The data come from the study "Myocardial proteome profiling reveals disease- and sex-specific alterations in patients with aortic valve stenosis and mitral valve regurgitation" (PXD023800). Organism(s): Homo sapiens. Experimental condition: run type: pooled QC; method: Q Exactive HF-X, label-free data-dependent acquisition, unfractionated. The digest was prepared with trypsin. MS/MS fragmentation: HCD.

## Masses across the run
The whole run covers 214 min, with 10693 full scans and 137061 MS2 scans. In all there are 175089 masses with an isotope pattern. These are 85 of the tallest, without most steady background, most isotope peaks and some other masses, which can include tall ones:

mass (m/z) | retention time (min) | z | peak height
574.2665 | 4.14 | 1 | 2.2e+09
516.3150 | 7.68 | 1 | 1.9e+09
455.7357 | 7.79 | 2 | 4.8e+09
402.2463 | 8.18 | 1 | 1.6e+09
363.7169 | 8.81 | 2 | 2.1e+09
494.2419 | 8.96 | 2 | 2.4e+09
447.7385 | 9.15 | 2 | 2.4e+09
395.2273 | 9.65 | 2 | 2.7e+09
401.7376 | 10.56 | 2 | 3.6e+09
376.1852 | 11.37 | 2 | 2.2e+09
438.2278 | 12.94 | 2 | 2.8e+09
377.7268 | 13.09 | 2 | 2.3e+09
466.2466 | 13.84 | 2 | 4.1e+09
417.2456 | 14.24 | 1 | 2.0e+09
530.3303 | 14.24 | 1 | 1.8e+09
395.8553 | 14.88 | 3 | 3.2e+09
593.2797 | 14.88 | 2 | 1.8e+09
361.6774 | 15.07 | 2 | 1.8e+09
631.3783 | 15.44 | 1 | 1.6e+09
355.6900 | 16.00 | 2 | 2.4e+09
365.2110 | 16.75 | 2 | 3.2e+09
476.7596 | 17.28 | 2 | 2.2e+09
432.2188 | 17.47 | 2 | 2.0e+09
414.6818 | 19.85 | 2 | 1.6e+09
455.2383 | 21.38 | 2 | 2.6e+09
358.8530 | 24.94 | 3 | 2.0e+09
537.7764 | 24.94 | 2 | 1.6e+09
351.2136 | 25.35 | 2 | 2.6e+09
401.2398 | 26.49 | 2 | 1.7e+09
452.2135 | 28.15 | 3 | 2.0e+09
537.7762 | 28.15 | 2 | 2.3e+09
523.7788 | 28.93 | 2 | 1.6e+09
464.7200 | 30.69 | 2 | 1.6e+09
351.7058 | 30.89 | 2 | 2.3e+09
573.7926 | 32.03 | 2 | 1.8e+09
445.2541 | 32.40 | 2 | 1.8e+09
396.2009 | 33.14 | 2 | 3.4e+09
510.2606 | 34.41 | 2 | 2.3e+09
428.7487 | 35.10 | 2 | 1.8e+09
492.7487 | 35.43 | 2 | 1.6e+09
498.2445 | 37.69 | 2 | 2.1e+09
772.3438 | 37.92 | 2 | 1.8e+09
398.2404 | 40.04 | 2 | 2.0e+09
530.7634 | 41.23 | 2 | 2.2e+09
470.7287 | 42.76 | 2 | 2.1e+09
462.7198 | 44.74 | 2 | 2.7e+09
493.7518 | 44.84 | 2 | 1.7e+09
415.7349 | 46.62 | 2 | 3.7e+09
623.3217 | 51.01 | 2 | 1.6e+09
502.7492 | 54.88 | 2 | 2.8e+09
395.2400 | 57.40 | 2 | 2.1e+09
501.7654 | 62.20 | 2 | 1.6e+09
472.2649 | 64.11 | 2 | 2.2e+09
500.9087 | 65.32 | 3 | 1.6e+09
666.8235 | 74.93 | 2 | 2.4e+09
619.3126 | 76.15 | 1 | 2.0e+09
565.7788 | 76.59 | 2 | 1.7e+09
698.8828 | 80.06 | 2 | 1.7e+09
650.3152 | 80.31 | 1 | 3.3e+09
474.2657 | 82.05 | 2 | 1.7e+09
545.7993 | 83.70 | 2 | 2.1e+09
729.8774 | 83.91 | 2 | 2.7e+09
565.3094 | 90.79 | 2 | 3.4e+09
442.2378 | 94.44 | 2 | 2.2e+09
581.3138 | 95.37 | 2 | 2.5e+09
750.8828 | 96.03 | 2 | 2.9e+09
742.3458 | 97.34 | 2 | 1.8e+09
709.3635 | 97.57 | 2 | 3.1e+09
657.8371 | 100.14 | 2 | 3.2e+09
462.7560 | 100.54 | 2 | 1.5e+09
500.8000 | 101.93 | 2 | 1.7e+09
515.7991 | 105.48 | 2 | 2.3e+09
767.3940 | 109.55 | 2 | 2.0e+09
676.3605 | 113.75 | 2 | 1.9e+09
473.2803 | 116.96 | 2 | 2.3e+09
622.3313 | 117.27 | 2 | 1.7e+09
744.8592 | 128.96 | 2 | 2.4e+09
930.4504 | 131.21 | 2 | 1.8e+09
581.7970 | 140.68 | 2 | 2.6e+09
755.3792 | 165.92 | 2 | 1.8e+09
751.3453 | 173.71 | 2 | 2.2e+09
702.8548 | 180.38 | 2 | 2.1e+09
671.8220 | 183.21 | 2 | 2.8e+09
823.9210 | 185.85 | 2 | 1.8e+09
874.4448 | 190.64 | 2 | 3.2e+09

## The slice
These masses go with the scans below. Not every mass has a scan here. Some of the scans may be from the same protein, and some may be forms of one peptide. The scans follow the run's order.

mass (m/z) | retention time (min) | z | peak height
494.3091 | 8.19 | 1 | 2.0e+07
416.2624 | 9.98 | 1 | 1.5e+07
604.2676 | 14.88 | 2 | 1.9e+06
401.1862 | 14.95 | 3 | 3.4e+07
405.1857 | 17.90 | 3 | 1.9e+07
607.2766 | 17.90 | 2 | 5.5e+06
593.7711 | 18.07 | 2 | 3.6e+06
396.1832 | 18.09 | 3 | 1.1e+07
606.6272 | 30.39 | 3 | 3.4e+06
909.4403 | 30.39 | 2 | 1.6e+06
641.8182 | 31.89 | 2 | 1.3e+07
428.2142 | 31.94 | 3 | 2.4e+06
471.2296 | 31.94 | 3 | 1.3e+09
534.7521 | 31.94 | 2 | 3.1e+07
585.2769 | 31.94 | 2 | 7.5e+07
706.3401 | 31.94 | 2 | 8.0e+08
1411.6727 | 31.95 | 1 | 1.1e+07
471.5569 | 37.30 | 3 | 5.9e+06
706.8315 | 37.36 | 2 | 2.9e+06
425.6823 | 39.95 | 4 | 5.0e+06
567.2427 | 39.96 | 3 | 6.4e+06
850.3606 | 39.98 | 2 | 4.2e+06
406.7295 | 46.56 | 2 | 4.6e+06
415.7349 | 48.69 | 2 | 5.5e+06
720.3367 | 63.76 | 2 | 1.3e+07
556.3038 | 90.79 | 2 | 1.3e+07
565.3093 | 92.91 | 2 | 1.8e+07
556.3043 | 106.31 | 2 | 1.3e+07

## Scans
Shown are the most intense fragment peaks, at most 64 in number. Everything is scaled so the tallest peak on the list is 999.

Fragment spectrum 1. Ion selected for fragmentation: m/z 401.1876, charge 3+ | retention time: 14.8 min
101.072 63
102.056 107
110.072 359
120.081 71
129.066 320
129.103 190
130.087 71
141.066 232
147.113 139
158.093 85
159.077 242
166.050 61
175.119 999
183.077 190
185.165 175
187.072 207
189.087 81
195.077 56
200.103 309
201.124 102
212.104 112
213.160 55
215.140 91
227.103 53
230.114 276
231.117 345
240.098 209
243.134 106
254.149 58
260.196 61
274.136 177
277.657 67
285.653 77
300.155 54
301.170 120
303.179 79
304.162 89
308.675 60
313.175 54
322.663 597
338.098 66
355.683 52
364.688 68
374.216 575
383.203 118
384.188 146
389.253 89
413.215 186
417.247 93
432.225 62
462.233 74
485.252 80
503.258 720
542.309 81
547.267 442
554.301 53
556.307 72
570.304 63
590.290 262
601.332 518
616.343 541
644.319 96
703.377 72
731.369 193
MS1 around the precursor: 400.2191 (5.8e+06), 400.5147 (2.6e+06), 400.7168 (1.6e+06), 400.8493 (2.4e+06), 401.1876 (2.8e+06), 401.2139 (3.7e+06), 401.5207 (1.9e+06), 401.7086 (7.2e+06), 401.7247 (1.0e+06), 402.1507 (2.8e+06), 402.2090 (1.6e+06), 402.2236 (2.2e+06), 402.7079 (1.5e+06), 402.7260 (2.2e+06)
Candidates:
1. EQDTSAH(+15.99)LER, moderate
From: Myosin-7 (MYH7, P12883) (or a close relative), if the peptide is right
Fragment annotation: Q immonium at 101.07, a(1) at 102.06, H immonium at 110.07, y(1)-NH3 at 158.09, y(1) at 175.12, a(2) at 230.11, b(2)-H2O at 240.10, y(4)^2+ at 285.65, y(2) at 304.16, y(6)-H2O^2+ at 355.68, y(6)^2+ at 364.69, y(3) at 417.25, y(4) at 570.30

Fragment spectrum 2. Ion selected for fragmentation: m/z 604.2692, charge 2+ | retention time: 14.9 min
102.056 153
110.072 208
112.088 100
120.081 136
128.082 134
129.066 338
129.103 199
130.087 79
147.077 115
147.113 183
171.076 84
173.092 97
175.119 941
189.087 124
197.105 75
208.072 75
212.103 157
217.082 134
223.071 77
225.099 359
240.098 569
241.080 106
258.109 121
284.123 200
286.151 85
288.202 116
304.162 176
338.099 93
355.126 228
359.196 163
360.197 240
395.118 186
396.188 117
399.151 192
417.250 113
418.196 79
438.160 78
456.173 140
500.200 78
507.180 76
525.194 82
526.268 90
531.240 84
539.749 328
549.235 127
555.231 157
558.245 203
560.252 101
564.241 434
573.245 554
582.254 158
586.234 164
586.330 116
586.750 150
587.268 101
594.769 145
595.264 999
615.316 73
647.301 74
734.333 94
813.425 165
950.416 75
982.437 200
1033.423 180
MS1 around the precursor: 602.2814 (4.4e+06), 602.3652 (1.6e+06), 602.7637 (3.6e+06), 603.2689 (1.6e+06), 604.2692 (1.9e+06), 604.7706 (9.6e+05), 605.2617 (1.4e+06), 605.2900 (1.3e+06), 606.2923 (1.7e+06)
Candidates:
1. EQDTSAHLER and a sodium ion in place of a proton (+21.982 Da), position not fixed by the fragments, strong
From: Myosin-7 (MYH7, P12883) (or a close relative)
Fragment annotation: a(1) at 102.06, H immonium at 110.07, R-NH3 immonium at 112.09, y(1) at 175.12, b(2)-H2O at 240.10, b(2)-NH3 at 241.08, b(2) at 258.11, y(2)-H2O at 286.15, y(2) at 304.16, b(3) at 395.12, y(3) at 417.25, y(9)-NH3^2+ at 531.24, y(9)^2+ at 539.75, p-H2O^2+ at 595.26, y(7) at 813.43, b(9) at 1033.42

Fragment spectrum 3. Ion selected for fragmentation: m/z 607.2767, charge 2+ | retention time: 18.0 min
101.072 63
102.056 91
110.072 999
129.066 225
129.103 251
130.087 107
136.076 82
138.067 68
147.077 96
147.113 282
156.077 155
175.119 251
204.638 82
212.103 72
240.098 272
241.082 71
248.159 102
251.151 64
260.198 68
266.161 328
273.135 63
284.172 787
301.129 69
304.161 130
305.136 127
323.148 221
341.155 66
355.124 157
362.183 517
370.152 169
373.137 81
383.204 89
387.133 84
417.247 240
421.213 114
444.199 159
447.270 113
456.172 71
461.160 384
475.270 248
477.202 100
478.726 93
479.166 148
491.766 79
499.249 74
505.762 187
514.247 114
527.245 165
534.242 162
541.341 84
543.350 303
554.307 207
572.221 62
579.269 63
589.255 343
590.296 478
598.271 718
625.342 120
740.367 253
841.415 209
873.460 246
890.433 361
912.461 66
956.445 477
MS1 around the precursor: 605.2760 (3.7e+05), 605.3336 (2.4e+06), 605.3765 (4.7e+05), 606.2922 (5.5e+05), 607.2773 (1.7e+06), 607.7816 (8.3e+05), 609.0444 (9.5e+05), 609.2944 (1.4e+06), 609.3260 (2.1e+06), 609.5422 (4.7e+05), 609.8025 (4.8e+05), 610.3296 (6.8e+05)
Compared with scan 2, the neutral mass is about 6.02 Da heavier. The peaks in common include scan 2's y(1), y(2) and y(3).
Candidates:
1. EQDTS(+27.99)AHLER, strong
From: Myosin-7 (MYH7, P12883) (or a close relative)
Fragment annotation: Q immonium at 101.07, a(1) at 102.06, H immonium at 110.07, y(1) at 175.12, b(2)-H2O at 240.10, b(2)-NH3 at 241.08, y(2) at 304.16, b(3)-H2O at 355.12, b(3) at 373.14, y(3) at 417.25, y(7)^2+ at 421.21, b(4)-H2O at 456.17, y(8)^2+ at 478.73, y(9)-NH3^2+ at 534.24, y(4) at 554.31, p-H2O^2+ at 598.27, y(5) at 625.34, y(6) at 740.37, y(7) at 841.42, y(8) at 956.45

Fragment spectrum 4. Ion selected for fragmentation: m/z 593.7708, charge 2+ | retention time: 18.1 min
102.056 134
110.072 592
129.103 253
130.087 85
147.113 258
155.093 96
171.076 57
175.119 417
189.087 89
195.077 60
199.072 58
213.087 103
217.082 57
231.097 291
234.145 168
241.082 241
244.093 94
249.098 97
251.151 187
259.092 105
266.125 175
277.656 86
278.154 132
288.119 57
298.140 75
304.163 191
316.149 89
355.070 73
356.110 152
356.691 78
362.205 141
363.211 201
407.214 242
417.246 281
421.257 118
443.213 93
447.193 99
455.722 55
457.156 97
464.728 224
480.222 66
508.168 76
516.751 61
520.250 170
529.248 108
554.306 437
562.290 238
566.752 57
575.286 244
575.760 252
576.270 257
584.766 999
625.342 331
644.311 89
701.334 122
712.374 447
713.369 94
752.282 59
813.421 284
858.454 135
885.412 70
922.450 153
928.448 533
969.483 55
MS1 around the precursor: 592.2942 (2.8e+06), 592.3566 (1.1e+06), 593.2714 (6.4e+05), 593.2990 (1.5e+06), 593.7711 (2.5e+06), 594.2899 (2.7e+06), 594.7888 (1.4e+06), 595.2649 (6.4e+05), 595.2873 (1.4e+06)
Relative to scan 2, the neutral mass is about 21.00 Da lighter. Shared peaks include scan 2's y(1), y(2), y(3) and y(7). Moved by the same mass, divided by the ion's charge: scan 2's y(9)^2+ to 529.25.
Candidates:
1. EQ(+0.98)DTSAHLER, very strong
From: Myosin-7 (MYH7, P12883) (or a close relative)
Fragment annotation: a(1) at 102.06, H immonium at 110.07, int(TS-H2O) at 171.08, y(1) at 175.12, int(TS) at 189.09, int(DT-H2O) at 199.07, int(DT) at 217.08, a(2) at 231.10, b(2)-H2O at 241.08, int(HL) at 251.15, b(2) at 259.09, y(2) at 304.16, b(3)-H2O at 356.11, y(6)^2+ at 356.69, y(7)^2+ at 407.21, y(3) at 417.25, y(8)-H2O^2+ at 455.72, b(4)-H2O at 457.16, y(8)^2+ at 464.73, y(9)^2+ at 529.25, y(4) at 554.31, p-H2O^2+ at 584.77, y(5) at 625.34, y(6) at 712.37, b(7)-H2O at 752.28, y(7) at 813.42, y(8) at 928.45

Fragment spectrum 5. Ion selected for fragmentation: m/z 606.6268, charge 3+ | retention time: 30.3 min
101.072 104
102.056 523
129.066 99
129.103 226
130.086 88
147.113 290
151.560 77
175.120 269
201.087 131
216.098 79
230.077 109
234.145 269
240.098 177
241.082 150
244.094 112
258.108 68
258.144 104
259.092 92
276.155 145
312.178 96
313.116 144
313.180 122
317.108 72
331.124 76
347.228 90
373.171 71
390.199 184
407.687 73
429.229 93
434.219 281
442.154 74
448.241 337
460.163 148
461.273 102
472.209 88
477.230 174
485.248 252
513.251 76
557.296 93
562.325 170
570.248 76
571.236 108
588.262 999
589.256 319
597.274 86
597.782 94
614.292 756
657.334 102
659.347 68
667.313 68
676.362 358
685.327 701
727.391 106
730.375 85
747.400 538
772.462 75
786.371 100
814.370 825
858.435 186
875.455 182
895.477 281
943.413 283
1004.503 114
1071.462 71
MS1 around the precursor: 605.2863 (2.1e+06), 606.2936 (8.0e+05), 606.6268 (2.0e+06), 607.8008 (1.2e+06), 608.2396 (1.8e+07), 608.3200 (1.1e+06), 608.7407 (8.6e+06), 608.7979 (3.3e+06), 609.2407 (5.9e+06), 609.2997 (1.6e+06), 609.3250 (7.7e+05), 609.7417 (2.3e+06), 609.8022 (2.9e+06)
Candidates:
1. RQAEEAEEQANTNLSK, very strong
From: Myosin-7 (MYH7, P12883) (or a close relative)
Fragment annotation: Q immonium at 101.07, E immonium at 102.06, y(1)-H2O at 129.10, y(1)-NH3 at 130.09, y(1) at 147.11, int(AE) at 201.09, int(NT) at 216.10, y(2) at 234.15, int(EQ-H2O) at 240.10, int(EE-H2O) at 241.08, int(EQ) at 258.11, int(EE) at 259.09, y(3) at 347.23, b(7)^2+ at 407.69, y(8)-H2O^2+ at 429.23, y(4) at 461.27, b(8)^2+ at 472.21, b(4) at 485.25, y(5) at 562.33, b(5) at 614.29, a(6) at 657.33, y(12)^2+ at 667.31, y(6) at 676.36, b(6) at 685.33, y(7)-NH3 at 730.38, y(7) at 747.40, a(7) at 786.37, b(7) at 814.37, y(8)-NH3 at 858.44, y(8) at 875.46, b(8) at 943.41, y(9) at 1004.50, b(9) at 1071.46

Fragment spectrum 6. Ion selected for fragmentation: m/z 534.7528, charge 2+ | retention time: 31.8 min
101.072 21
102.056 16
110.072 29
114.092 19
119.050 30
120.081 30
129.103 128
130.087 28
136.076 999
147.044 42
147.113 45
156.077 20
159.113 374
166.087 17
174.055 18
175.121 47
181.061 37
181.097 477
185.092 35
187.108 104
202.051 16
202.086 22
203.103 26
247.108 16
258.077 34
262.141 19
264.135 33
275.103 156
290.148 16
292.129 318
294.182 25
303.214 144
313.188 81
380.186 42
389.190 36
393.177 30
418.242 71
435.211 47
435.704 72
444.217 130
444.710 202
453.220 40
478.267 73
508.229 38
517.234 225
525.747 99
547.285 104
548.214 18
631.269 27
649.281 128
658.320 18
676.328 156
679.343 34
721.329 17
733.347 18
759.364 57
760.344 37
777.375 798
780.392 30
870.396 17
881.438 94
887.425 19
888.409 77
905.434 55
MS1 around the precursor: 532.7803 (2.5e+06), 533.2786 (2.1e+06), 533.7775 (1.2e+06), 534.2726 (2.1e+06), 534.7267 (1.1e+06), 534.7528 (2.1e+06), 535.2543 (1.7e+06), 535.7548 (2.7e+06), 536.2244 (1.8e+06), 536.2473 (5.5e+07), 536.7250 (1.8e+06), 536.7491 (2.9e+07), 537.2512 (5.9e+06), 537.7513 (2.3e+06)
Candidates:
1. YQTEEDRK, very strong
From: Myosin-7 (MYH7, P12883) (or a close relative)
Fragment annotation: Q immonium at 101.07, E immonium at 102.06, y(1)-H2O at 129.10, y(1)-NH3 at 130.09, Y immonium at 136.08, y(1) at 147.11, a(2) at 264.14, b(2)-NH3 at 275.10, b(2) at 292.13, y(2) at 303.21, y(6)-H2O^2+ at 380.19, y(6)^2+ at 389.19, b(3) at 393.18, y(3) at 418.24, y(7)-H2O^2+ at 444.22, y(7)-NH3^2+ at 444.71, y(7)^2+ at 453.22, p-H2O^2+ at 525.75, y(4) at 547.29, y(5)-H2O at 658.32, y(5) at 676.33, y(6)-H2O at 759.36, y(6)-NH3 at 760.34, y(6) at 777.38, y(7)-H2O at 887.43, y(7)-NH3 at 888.41, y(7) at 905.43

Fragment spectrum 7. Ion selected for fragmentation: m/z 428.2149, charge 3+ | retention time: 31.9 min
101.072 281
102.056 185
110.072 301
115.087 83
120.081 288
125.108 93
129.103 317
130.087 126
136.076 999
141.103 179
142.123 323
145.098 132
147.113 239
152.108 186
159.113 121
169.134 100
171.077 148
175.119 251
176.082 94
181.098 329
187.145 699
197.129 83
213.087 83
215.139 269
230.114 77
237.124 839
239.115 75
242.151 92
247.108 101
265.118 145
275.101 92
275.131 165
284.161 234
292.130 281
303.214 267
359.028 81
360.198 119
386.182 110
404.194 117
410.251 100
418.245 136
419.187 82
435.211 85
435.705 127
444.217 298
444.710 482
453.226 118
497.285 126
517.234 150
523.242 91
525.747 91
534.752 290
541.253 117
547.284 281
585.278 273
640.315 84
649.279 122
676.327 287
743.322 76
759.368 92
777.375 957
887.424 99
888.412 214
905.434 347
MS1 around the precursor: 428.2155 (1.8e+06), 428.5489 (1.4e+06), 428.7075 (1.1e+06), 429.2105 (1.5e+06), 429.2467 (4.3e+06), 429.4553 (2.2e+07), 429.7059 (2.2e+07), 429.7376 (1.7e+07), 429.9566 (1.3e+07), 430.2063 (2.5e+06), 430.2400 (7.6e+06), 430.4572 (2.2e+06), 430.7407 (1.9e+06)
Relative to scan 6, this peptide measures about 214.13 Da heavier. The two peak together, so the shorter may have broken off the longer in the ion source. Recurring here: scan 6's y(1), y(2), y(3), y(4), y(5), y(6) and y(7).
Candidates:
1. LTYQTEEDRK, very strong
From: Myosin-7 (MYH7, P12883) (or a close relative)
Fragment annotation: Q immonium at 101.07, E immonium at 102.06, y(1)-H2O at 129.10, y(1)-NH3 at 130.09, Y immonium at 136.08, y(1) at 147.11, a(2) at 187.15, b(2)-H2O at 197.13, b(2) at 215.14, int(QT) at 230.11, int(TY-CO) at 237.12, int(TY-H2O) at 247.11, int(TY) at 265.12, int(YQ) at 292.13, y(2) at 303.21, y(3) at 418.25, y(7)-H2O^2+ at 444.22, y(7)-NH3^2+ at 444.71, y(8)-H2O^2+ at 525.75, y(8)^2+ at 534.75, y(4) at 547.28, y(9)^2+ at 585.28, y(5) at 676.33, y(6)-H2O at 759.37, y(6) at 777.38, y(7)-H2O at 887.42, y(7)-NH3 at 888.41, y(7) at 905.43

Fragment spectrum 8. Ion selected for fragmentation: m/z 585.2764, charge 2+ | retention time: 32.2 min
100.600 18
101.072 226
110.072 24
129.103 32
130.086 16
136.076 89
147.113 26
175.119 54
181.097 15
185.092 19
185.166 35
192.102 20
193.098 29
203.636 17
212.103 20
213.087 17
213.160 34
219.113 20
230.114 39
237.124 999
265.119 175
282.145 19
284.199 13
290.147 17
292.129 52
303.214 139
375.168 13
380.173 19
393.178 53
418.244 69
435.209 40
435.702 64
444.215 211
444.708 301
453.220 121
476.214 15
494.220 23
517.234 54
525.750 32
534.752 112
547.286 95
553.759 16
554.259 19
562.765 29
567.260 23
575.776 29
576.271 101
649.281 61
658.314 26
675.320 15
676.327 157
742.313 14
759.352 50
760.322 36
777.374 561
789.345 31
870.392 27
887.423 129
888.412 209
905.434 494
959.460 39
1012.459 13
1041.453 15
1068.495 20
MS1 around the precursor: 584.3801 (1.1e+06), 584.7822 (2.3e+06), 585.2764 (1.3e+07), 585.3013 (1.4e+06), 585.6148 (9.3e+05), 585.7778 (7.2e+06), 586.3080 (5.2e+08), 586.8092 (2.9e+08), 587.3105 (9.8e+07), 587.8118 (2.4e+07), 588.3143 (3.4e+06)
Relative to scan 6, the neutral mass is about 101.05 Da heavier. The two peak together, so the shorter may have broken off the longer in the ion source. Shared peaks include scan 6's y(1), y(2), y(3), y(4), y(5), y(6), y(7) and y(7)^2+. Moved by the same mass: that scan's b(2) to 393.18 (b(3) here).
Candidates:
1. TYQTEEDRK, very strong
From: Myosin-7 (MYH7, P12883) (or a close relative)
Fragment annotation: Q immonium at 101.07, y(1)-H2O at 129.10, y(1)-NH3 at 130.09, Y immonium at 136.08, y(1) at 147.11, int(QT-H2O) at 212.10, int(QT) at 230.11, a(2) at 237.12, b(2) at 265.12, int(YQ) at 292.13, y(2) at 303.21, b(3)-H2O at 375.17, b(3) at 393.18, y(3) at 418.24, y(7)-H2O^2+ at 444.22, y(7)-NH3^2+ at 444.71, y(7)^2+ at 453.22, b(4)-H2O at 476.21, y(8)-H2O^2+ at 525.75, y(8)^2+ at 534.75, y(4) at 547.29, p-H2O^2+ at 576.27, y(5)-H2O at 658.31, y(5) at 676.33, y(6) at 777.37, y(7)-H2O at 887.42, y(7)-NH3 at 888.41, y(7) at 905.43, y(8) at 1068.50

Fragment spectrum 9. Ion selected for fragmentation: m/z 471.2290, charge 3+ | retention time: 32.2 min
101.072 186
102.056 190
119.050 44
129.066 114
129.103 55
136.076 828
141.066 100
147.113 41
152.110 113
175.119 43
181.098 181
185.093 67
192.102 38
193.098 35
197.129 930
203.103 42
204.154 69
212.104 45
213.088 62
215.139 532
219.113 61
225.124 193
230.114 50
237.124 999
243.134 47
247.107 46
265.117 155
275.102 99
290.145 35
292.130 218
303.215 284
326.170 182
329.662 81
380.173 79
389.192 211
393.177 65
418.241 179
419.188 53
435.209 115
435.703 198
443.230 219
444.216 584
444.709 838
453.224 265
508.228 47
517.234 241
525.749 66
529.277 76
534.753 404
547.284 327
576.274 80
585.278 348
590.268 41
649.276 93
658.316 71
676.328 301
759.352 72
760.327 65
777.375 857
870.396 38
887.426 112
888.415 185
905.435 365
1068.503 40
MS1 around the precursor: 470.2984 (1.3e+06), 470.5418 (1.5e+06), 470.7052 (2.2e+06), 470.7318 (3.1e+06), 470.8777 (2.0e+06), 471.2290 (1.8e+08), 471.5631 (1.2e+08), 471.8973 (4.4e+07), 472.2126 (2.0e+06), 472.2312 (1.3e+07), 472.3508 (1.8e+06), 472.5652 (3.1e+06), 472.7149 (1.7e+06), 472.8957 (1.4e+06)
Compared with scan 7, this peptide measures about 129.04 Da heavier. The two peak together, so the shorter may have broken off the longer in the ion source. Recurring here: that scan's y(2), y(3), y(4), y(5), y(6), y(7), y(8)^2+ and y(9)^2+.
Candidates:
1. ELTYQTEEDRK, very strong
From: Myosin-7 (MYH7, P12883) (or a close relative)
Fragment annotation: Q immonium at 101.07, a(1) at 102.06, y(1)-H2O at 129.10, Y immonium at 136.08, y(1) at 147.11, y(2)^2+ at 152.11, int(QT-H2O) at 212.10, a(2) at 215.14, b(2)-H2O at 225.12, int(QT) at 230.11, int(TY-CO) at 237.12, b(2) at 243.13, int(TY-H2O) at 247.11, int(TY) at 265.12, int(YQ) at 292.13, y(2) at 303.22, b(3)-H2O at 326.17, y(5)-H2O^2+ at 329.66, y(6)^2+ at 389.19, int(TYQ) at 393.18, y(3) at 418.24, y(7)-H2O^2+ at 444.22, y(7)-NH3^2+ at 444.71, y(7)^2+ at 453.22, y(8)-H2O^2+ at 525.75, y(4)-H2O at 529.28, y(8)^2+ at 534.75, y(4) at 547.28, y(9)-H2O^2+ at 576.27, y(9)^2+ at 585.28, y(5)-H2O at 658.32, y(5) at 676.33, y(6) at 777.38, y(7)-H2O at 887.43, y(7)-NH3 at 888.42, y(7) at 905.44, y(8) at 1068.50

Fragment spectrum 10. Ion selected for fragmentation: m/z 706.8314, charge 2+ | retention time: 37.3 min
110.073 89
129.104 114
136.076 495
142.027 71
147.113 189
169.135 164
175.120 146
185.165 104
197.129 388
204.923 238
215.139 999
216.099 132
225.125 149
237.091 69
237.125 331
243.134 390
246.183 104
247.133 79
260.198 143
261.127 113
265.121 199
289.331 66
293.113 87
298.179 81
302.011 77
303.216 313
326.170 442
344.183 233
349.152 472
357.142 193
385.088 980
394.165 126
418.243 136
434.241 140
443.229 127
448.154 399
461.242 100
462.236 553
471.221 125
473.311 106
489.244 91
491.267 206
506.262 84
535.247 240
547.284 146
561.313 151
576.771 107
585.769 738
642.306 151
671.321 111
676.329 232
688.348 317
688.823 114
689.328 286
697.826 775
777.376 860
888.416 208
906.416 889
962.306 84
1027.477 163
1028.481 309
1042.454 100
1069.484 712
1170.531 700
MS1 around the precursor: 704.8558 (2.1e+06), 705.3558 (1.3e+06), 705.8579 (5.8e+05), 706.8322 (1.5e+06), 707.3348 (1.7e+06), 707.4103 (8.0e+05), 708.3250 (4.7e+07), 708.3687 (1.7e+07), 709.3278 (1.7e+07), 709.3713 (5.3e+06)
Relative to scan 9, the neutral mass is about 0.98 Da heavier. Shared peaks include that scan's b(2), y(1), y(2), y(3), y(4), y(5) and y(6). Moved by the same mass, divided by the ion's charge: that scan's y(7) to 906.42, y(8) to 1069.48, y(8)^2+ to 535.25, y(9)^2+ to 585.77.
Candidates:
1. ELTYQ(+0.98)TEEDRK, very strong
From: Myosin-7 (MYH7, P12883) (or a close relative)
Fragment annotation: y(1)-H2O at 129.10, Y immonium at 136.08, y(1) at 147.11, a(2) at 215.14, b(2)-H2O at 225.13, int(TY-CO) at 237.13, b(2) at 243.13, int(TY) at 265.12, int(YQ(+0.98)) at 293.11, y(2) at 303.22, b(3)-H2O at 326.17, b(3) at 344.18, int(TYQ(+0.98)) at 394.17, y(3) at 418.24, y(8)^2+ at 535.25, y(4) at 547.28, y(9)-H2O^2+ at 576.77, y(9)^2+ at 585.77, y(10)^2+ at 642.31, y(5) at 676.33, p-H2O^2+ at 697.83, y(6) at 777.38, y(7)-H2O at 888.42, y(7) at 906.42, y(8) at 1069.48, y(9) at 1170.53

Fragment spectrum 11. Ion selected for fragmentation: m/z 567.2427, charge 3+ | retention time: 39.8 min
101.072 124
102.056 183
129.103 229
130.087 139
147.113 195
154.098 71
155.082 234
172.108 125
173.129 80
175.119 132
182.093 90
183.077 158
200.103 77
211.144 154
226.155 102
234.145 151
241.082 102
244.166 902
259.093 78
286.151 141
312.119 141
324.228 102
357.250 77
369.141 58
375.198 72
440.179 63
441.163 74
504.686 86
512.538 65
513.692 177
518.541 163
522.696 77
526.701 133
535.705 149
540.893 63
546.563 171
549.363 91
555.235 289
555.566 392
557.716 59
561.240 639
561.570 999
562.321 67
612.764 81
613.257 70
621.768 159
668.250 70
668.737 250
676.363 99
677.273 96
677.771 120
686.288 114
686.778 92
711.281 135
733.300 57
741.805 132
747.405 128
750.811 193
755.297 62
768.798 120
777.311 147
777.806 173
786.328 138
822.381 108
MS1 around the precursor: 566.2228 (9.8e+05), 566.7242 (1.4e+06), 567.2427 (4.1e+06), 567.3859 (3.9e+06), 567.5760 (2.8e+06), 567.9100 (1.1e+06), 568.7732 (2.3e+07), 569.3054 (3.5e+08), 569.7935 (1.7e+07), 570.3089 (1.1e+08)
Relative to scan 5, the neutral mass is about 118.15 Da lighter. Recurring here: scan 5's y(1), y(2), y(5), y(6) and y(7).
Candidates:
1. QAEEAEEQANTNLSK with a calcium ion in place of two protons (+37.947 Da) (unlocalised), strong
From: Myosin-7 (MYH7, P12883) (or a close relative)
Fragment annotation: a(1) at 101.07, E immonium at 102.06, y(1)-H2O at 129.10, y(1)-NH3 at 130.09, y(1) at 147.11, a(2) at 172.11, b(2)-H2O at 182.09, b(2)-NH3 at 183.08, b(2) at 200.10, y(2) at 234.15, int(EE-H2O) at 241.08, int(EE) at 259.09, b(3)-NH3 at 312.12, b(4)-H2O at 440.18, b(4)-NH3 at 441.16, p-H2O^3+ at 561.24, p-NH3^3+ at 561.57, y(5) at 562.32, y(11)-H2O^2+ at 612.76, y(11)-NH3^2+ at 613.26, y(11)^2+ at 621.77, y(6) at 676.36, y(12)-NH3^2+ at 677.77, y(12)^2+ at 686.29, y(13)-H2O^2+ at 741.81, y(7) at 747.41, y(13)^2+ at 750.81, y(14)^2+ at 786.33

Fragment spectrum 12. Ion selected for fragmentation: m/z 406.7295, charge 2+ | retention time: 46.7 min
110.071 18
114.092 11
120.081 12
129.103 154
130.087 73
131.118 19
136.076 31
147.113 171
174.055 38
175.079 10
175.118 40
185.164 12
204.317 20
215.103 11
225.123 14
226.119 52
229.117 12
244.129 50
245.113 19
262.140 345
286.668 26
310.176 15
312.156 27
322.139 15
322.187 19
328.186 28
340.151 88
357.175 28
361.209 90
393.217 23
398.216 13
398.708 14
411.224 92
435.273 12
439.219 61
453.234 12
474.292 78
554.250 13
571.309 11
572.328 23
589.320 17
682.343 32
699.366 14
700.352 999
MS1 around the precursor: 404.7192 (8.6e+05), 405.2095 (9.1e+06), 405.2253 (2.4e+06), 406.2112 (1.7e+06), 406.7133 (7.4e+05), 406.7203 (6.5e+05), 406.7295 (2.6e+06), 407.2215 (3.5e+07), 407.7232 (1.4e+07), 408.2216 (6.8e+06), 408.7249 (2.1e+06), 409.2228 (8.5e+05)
Candidates:
1. LQD(-18.01)LVDK, moderate
From: Myosin-7 (MYH7, P12883) (or a close relative), if the peptide is right
Fragment annotation: y(1)-H2O at 129.10, y(1)-NH3 at 130.09, y(1) at 147.11, b(2)-NH3 at 225.12, y(2)-H2O at 244.13, y(2)-NH3 at 245.11, y(2) at 262.14, int(D(-18.01)LV) at 310.18, b(3)-NH3 at 322.14, int(LVD) at 328.19, y(3) at 361.21, p-NH3^2+ at 398.22, y(4) at 474.29, y(5) at 571.31, y(6)-NH3 at 682.34, y(6) at 699.37

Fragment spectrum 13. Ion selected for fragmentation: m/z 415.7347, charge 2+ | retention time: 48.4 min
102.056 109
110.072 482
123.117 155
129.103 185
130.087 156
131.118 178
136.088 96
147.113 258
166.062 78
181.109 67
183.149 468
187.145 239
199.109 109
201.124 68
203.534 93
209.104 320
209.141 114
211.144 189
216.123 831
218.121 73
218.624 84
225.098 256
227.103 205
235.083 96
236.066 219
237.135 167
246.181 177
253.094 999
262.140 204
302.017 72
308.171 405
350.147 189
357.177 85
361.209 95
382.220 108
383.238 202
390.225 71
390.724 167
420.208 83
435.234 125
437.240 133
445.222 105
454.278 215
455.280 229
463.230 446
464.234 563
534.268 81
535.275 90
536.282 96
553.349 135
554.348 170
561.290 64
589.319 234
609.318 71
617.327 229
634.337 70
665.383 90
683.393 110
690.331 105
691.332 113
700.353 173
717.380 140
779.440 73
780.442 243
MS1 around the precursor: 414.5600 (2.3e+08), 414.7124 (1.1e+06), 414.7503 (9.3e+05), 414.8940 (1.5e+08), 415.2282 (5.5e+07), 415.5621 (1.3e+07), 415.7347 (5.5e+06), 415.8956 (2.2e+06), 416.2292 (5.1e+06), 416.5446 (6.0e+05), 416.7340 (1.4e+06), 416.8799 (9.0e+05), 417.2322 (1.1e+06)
Candidates:
1. LQDLVDK, strong
From: Myosin-7 (MYH7, P12883) (or a close relative)
Fragment annotation: y(1)-H2O at 129.10, y(1)-NH3 at 130.09, y(1) at 147.11, y(2) at 262.14, b(3) at 357.18, y(3) at 361.21, y(5) at 589.32, y(6)-NH3 at 700.35, y(6) at 717.38
Probable co-eluting peptide: DHPLPEVAHVK, 3+, precursor 414.56. Ions: y(2) at 246.18, b(2) at 253.09, b(3) at 350.15, y(3) at 383.24, y(4) at 454.28, b(4) at 463.23, y(5) at 553.35, y(7) at 779.44

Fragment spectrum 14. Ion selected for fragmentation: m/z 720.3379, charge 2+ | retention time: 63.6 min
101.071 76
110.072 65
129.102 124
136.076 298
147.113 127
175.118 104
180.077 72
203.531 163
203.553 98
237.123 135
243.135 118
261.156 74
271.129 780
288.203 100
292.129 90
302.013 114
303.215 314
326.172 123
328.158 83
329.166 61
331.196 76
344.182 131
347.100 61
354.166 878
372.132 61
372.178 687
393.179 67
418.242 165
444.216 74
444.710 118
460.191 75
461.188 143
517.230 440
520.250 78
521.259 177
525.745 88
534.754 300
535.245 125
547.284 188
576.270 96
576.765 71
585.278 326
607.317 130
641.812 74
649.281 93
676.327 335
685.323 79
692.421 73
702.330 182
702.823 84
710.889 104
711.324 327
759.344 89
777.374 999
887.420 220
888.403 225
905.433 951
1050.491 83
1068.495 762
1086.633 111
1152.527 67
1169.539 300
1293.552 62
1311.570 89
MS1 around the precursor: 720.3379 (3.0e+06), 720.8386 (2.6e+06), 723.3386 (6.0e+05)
Against scan 9, this peptide measures about 28.00 Da heavier. Recurring here: scan 9's y(3), y(4), y(5), y(6), y(7), y(8), y(8)^2+ and y(9)^2+. Shifted by that mass: that scan's b(2) to 271.13.
Candidates:
1. (+27.99)-ELTYQTEEDRK, strong
From: Myosin-7 (MYH7, P12883) (or a close relative)
Fragment annotation: Q immonium at 101.07, y(1)-H2O at 129.10, Y immonium at 136.08, y(1) at 147.11, a(2) at 243.14, b(2) at 271.13, int(YQ) at 292.13, y(2) at 303.22, a(3) at 344.18, b(3)-H2O at 354.17, b(3) at 372.18, int(TYQ) at 393.18, y(3) at 418.24, y(7)-H2O^2+ at 444.22, y(7)-NH3^2+ at 444.71, b(4)-H2O at 517.23, y(8)-H2O^2+ at 525.75, y(8)^2+ at 534.75, b(4) at 535.25, y(4) at 547.28, y(9)-H2O^2+ at 576.27, y(9)-NH3^2+ at 576.77, y(9)^2+ at 585.28, y(10)^2+ at 641.81, y(5) at 676.33, y(6) at 777.37, y(7)-H2O at 887.42, y(7)-NH3 at 888.40, y(7) at 905.43, y(8)-H2O at 1050.49, y(8) at 1068.50, y(9)-NH3 at 1152.53, y(9) at 1169.54, b(10) at 1293.55

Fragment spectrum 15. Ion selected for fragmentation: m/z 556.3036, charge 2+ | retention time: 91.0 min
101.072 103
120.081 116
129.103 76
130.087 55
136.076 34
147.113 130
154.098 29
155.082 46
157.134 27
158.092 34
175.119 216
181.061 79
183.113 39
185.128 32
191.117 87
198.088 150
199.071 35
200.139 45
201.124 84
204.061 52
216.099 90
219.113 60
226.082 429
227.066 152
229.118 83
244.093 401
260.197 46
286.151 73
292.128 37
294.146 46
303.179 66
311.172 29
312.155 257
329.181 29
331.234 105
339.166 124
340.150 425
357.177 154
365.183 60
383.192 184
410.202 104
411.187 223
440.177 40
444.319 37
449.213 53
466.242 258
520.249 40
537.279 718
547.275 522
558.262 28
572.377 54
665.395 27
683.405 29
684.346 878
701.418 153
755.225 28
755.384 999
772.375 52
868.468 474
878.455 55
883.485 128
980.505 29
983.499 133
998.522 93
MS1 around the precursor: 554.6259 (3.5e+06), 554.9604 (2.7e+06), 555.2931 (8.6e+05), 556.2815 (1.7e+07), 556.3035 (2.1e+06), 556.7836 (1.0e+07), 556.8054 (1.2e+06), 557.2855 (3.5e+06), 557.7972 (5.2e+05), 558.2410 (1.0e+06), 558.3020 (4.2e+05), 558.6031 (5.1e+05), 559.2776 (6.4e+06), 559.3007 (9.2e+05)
Candidates:
1. LDE(-18.01)AEQLALK, weak
2. LDE(-18.01)AEQIALK, weak
From: Myosin-7 (MYH7, P12883) (or a close relative)
Fragment annotation, taking the likeliest candidate: Q immonium at 101.07, y(1)-H2O at 129.10, y(1)-NH3 at 130.09, y(1) at 147.11, a(2) at 201.12, b(2) at 229.12, y(2) at 260.20, a(3) at 312.16, y(3) at 331.23, b(3) at 340.15, a(4) at 383.19, b(4) at 411.19, int(E(-18.01)AEQ) at 440.18, y(4) at 444.32, y(5) at 572.38, y(6)-H2O at 683.41, y(6) at 701.42, y(8) at 883.49, y(9)-H2O at 980.51, y(9) at 998.52

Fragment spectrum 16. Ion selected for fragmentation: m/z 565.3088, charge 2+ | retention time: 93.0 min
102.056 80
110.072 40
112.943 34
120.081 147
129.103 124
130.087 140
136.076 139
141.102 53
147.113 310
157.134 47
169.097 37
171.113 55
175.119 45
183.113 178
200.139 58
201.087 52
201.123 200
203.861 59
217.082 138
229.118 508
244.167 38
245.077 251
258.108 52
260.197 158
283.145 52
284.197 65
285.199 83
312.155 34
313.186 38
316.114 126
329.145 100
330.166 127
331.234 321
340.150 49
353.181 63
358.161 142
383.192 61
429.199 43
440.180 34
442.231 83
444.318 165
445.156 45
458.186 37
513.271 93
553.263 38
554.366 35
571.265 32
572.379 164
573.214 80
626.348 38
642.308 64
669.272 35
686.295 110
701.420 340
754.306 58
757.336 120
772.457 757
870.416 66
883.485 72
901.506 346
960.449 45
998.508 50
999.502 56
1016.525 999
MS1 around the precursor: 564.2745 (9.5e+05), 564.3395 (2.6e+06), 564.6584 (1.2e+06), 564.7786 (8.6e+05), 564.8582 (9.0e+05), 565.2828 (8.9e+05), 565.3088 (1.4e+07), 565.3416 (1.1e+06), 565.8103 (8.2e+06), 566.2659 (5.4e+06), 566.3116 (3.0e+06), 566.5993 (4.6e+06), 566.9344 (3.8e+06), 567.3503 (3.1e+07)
Candidates:
1. LDEAEQLALK, weak
2. LDEAEQIALK, weak
From: Myosin-7 (MYH7, P12883) (or a close relative)
Fragment annotation, taking the likeliest candidate: E immonium at 102.06, y(1)-H2O at 129.10, y(1)-NH3 at 130.09, y(1) at 147.11, int(EA) at 201.09, a(2) at 201.12, int(DE-CO) at 217.08, b(2) at 229.12, int(DE) at 245.08, int(EQ) at 258.11, y(2) at 260.20, int(QLA) at 313.19, int(DEA) at 316.11, int(AEQ) at 329.15, a(3) at 330.17, y(3) at 331.23, b(3)-H2O at 340.15, b(3) at 358.16, b(4) at 429.20, int(AEQL) at 442.23, y(4) at 444.32, int(DEAE) at 445.16, int(EAEQ) at 458.19, y(5) at 572.38, b(6)-NH3 at 669.27, b(6) at 686.30, y(6) at 701.42, y(7) at 772.46, b(8) at 870.42, y(8)-H2O at 883.49, y(8) at 901.51, y(9)-H2O at 998.51, y(9)-NH3 at 999.50, y(9) at 1016.53

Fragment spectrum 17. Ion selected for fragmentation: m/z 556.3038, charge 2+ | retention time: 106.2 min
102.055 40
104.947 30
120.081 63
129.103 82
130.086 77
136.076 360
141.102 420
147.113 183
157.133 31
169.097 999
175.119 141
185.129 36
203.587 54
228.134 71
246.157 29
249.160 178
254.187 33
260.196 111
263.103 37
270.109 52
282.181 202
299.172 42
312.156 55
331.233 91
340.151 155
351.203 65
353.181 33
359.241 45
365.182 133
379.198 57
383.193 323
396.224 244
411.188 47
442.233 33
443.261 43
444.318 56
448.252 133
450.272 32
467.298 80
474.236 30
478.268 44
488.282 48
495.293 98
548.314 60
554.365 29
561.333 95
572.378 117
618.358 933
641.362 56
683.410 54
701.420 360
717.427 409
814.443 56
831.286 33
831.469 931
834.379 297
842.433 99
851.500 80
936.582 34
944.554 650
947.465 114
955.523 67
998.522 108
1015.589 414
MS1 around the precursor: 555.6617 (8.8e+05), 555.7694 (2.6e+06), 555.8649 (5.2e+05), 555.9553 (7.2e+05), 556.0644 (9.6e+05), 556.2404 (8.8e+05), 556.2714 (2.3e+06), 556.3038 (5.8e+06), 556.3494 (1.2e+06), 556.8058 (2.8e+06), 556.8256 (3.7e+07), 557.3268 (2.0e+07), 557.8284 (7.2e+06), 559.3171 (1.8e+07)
Candidates:
1. LD(-18.01)EAEQLALK, very weak
2. LD(-18.01)EAEQIALK, very weak
3. LDE(-18.01)AEQLALK, very weak
From: Myosin-7 (MYH7, P12883) (or a close relative)
Fragment annotation, taking the likeliest candidate: E immonium at 102.06, y(1)-H2O at 129.10, y(1)-NH3 at 130.09, y(1) at 147.11, y(2) at 260.20, a(3) at 312.16, y(3) at 331.23, b(3) at 340.15, a(4) at 383.19, b(4) at 411.19, y(4) at 444.32, y(5) at 572.38, y(6)-H2O at 683.41, y(6) at 701.42, y(9) at 998.52

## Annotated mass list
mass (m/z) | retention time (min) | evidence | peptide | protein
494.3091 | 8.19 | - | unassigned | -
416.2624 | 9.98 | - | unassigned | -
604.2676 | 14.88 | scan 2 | EQDTSAHLER and a sodium ion in place of a proton (+21.982 Da), position not fixed by the fragments | MYH7 (or a close relative)
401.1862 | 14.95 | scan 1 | EQDTSAH(+15.99)LER (uncertain) | MYH7 (or a close relative), if the peptide is right
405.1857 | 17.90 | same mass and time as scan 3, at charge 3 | EQDTS(+27.99)AHLER | MYH7 (or a close relative)
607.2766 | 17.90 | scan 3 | EQDTS(+27.99)AHLER | MYH7 (or a close relative)
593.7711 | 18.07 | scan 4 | EQ(+0.98)DTSAHLER | MYH7 (or a close relative)
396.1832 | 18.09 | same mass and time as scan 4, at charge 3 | EQ(+0.98)DTSAHLER | MYH7 (or a close relative)
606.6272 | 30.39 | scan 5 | RQAEEAEEQANTNLSK | MYH7 (or a close relative)
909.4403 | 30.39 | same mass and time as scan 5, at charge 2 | RQAEEAEEQANTNLSK | MYH7 (or a close relative)
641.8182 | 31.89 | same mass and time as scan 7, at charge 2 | LTYQTEEDRK | MYH7 (or a close relative)
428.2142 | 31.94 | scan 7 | LTYQTEEDRK | MYH7 (or a close relative)
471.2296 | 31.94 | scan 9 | ELTYQTEEDRK | MYH7 (or a close relative)
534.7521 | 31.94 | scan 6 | YQTEEDRK | MYH7 (or a close relative)
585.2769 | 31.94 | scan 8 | TYQTEEDRK | MYH7 (or a close relative)
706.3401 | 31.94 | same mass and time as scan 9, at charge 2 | ELTYQTEEDRK | MYH7 (or a close relative)
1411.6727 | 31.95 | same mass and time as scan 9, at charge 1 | ELTYQTEEDRK | MYH7 (or a close relative)
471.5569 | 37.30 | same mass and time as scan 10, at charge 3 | ELTYQ(+0.98)TEEDRK | MYH7 (or a close relative)
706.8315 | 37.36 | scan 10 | ELTYQ(+0.98)TEEDRK | MYH7 (or a close relative)
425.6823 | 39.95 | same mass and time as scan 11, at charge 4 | QAEEAEEQANTNLSK + a calcium ion in place of two protons (+37.947 Da) (site open) | MYH7 (or a close relative)
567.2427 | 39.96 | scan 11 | QAEEAEEQANTNLSK plus a calcium ion in place of two protons (+37.947 Da), site not determined | MYH7 (or a close relative)
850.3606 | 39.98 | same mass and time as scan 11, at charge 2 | QAEEAEEQANTNLSK, carrying a calcium ion in place of two protons (+37.947 Da) at an undetermined site | MYH7 (or a close relative)
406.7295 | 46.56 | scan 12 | LQD(-18.01)LVDK (uncertain) | MYH7 (or a close relative), if the peptide is right
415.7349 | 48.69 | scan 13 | LQDLVDK | MYH7 (or a close relative)
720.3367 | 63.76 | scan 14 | (+27.99)-ELTYQTEEDRK | MYH7 (or a close relative)
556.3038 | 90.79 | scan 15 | LDE(-18.01)AEQLALK (I or L uncertain) | MYH7 (or a close relative)
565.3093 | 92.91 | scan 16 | LDEAEQLALK (I or L uncertain) | MYH7 (or a close relative)
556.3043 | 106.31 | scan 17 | LD(-18.01)EAEQLALK (site uncertain) | MYH7 (or a close relative)

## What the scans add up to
- Scans 2, 3, 4, 5, 6, 7, 8, 9, 10, 11, 13, 14, 15, 16 and 17: 9 peptides of Myosin-7 (MYH7, P12883). These scans cover residues 1772-1781, 1797-1806, 1849-1859, 1864-1870 and 1880-1895 of its 1935 residues. Each could also come from a close relative. Scans 1 and 12 may belong here too.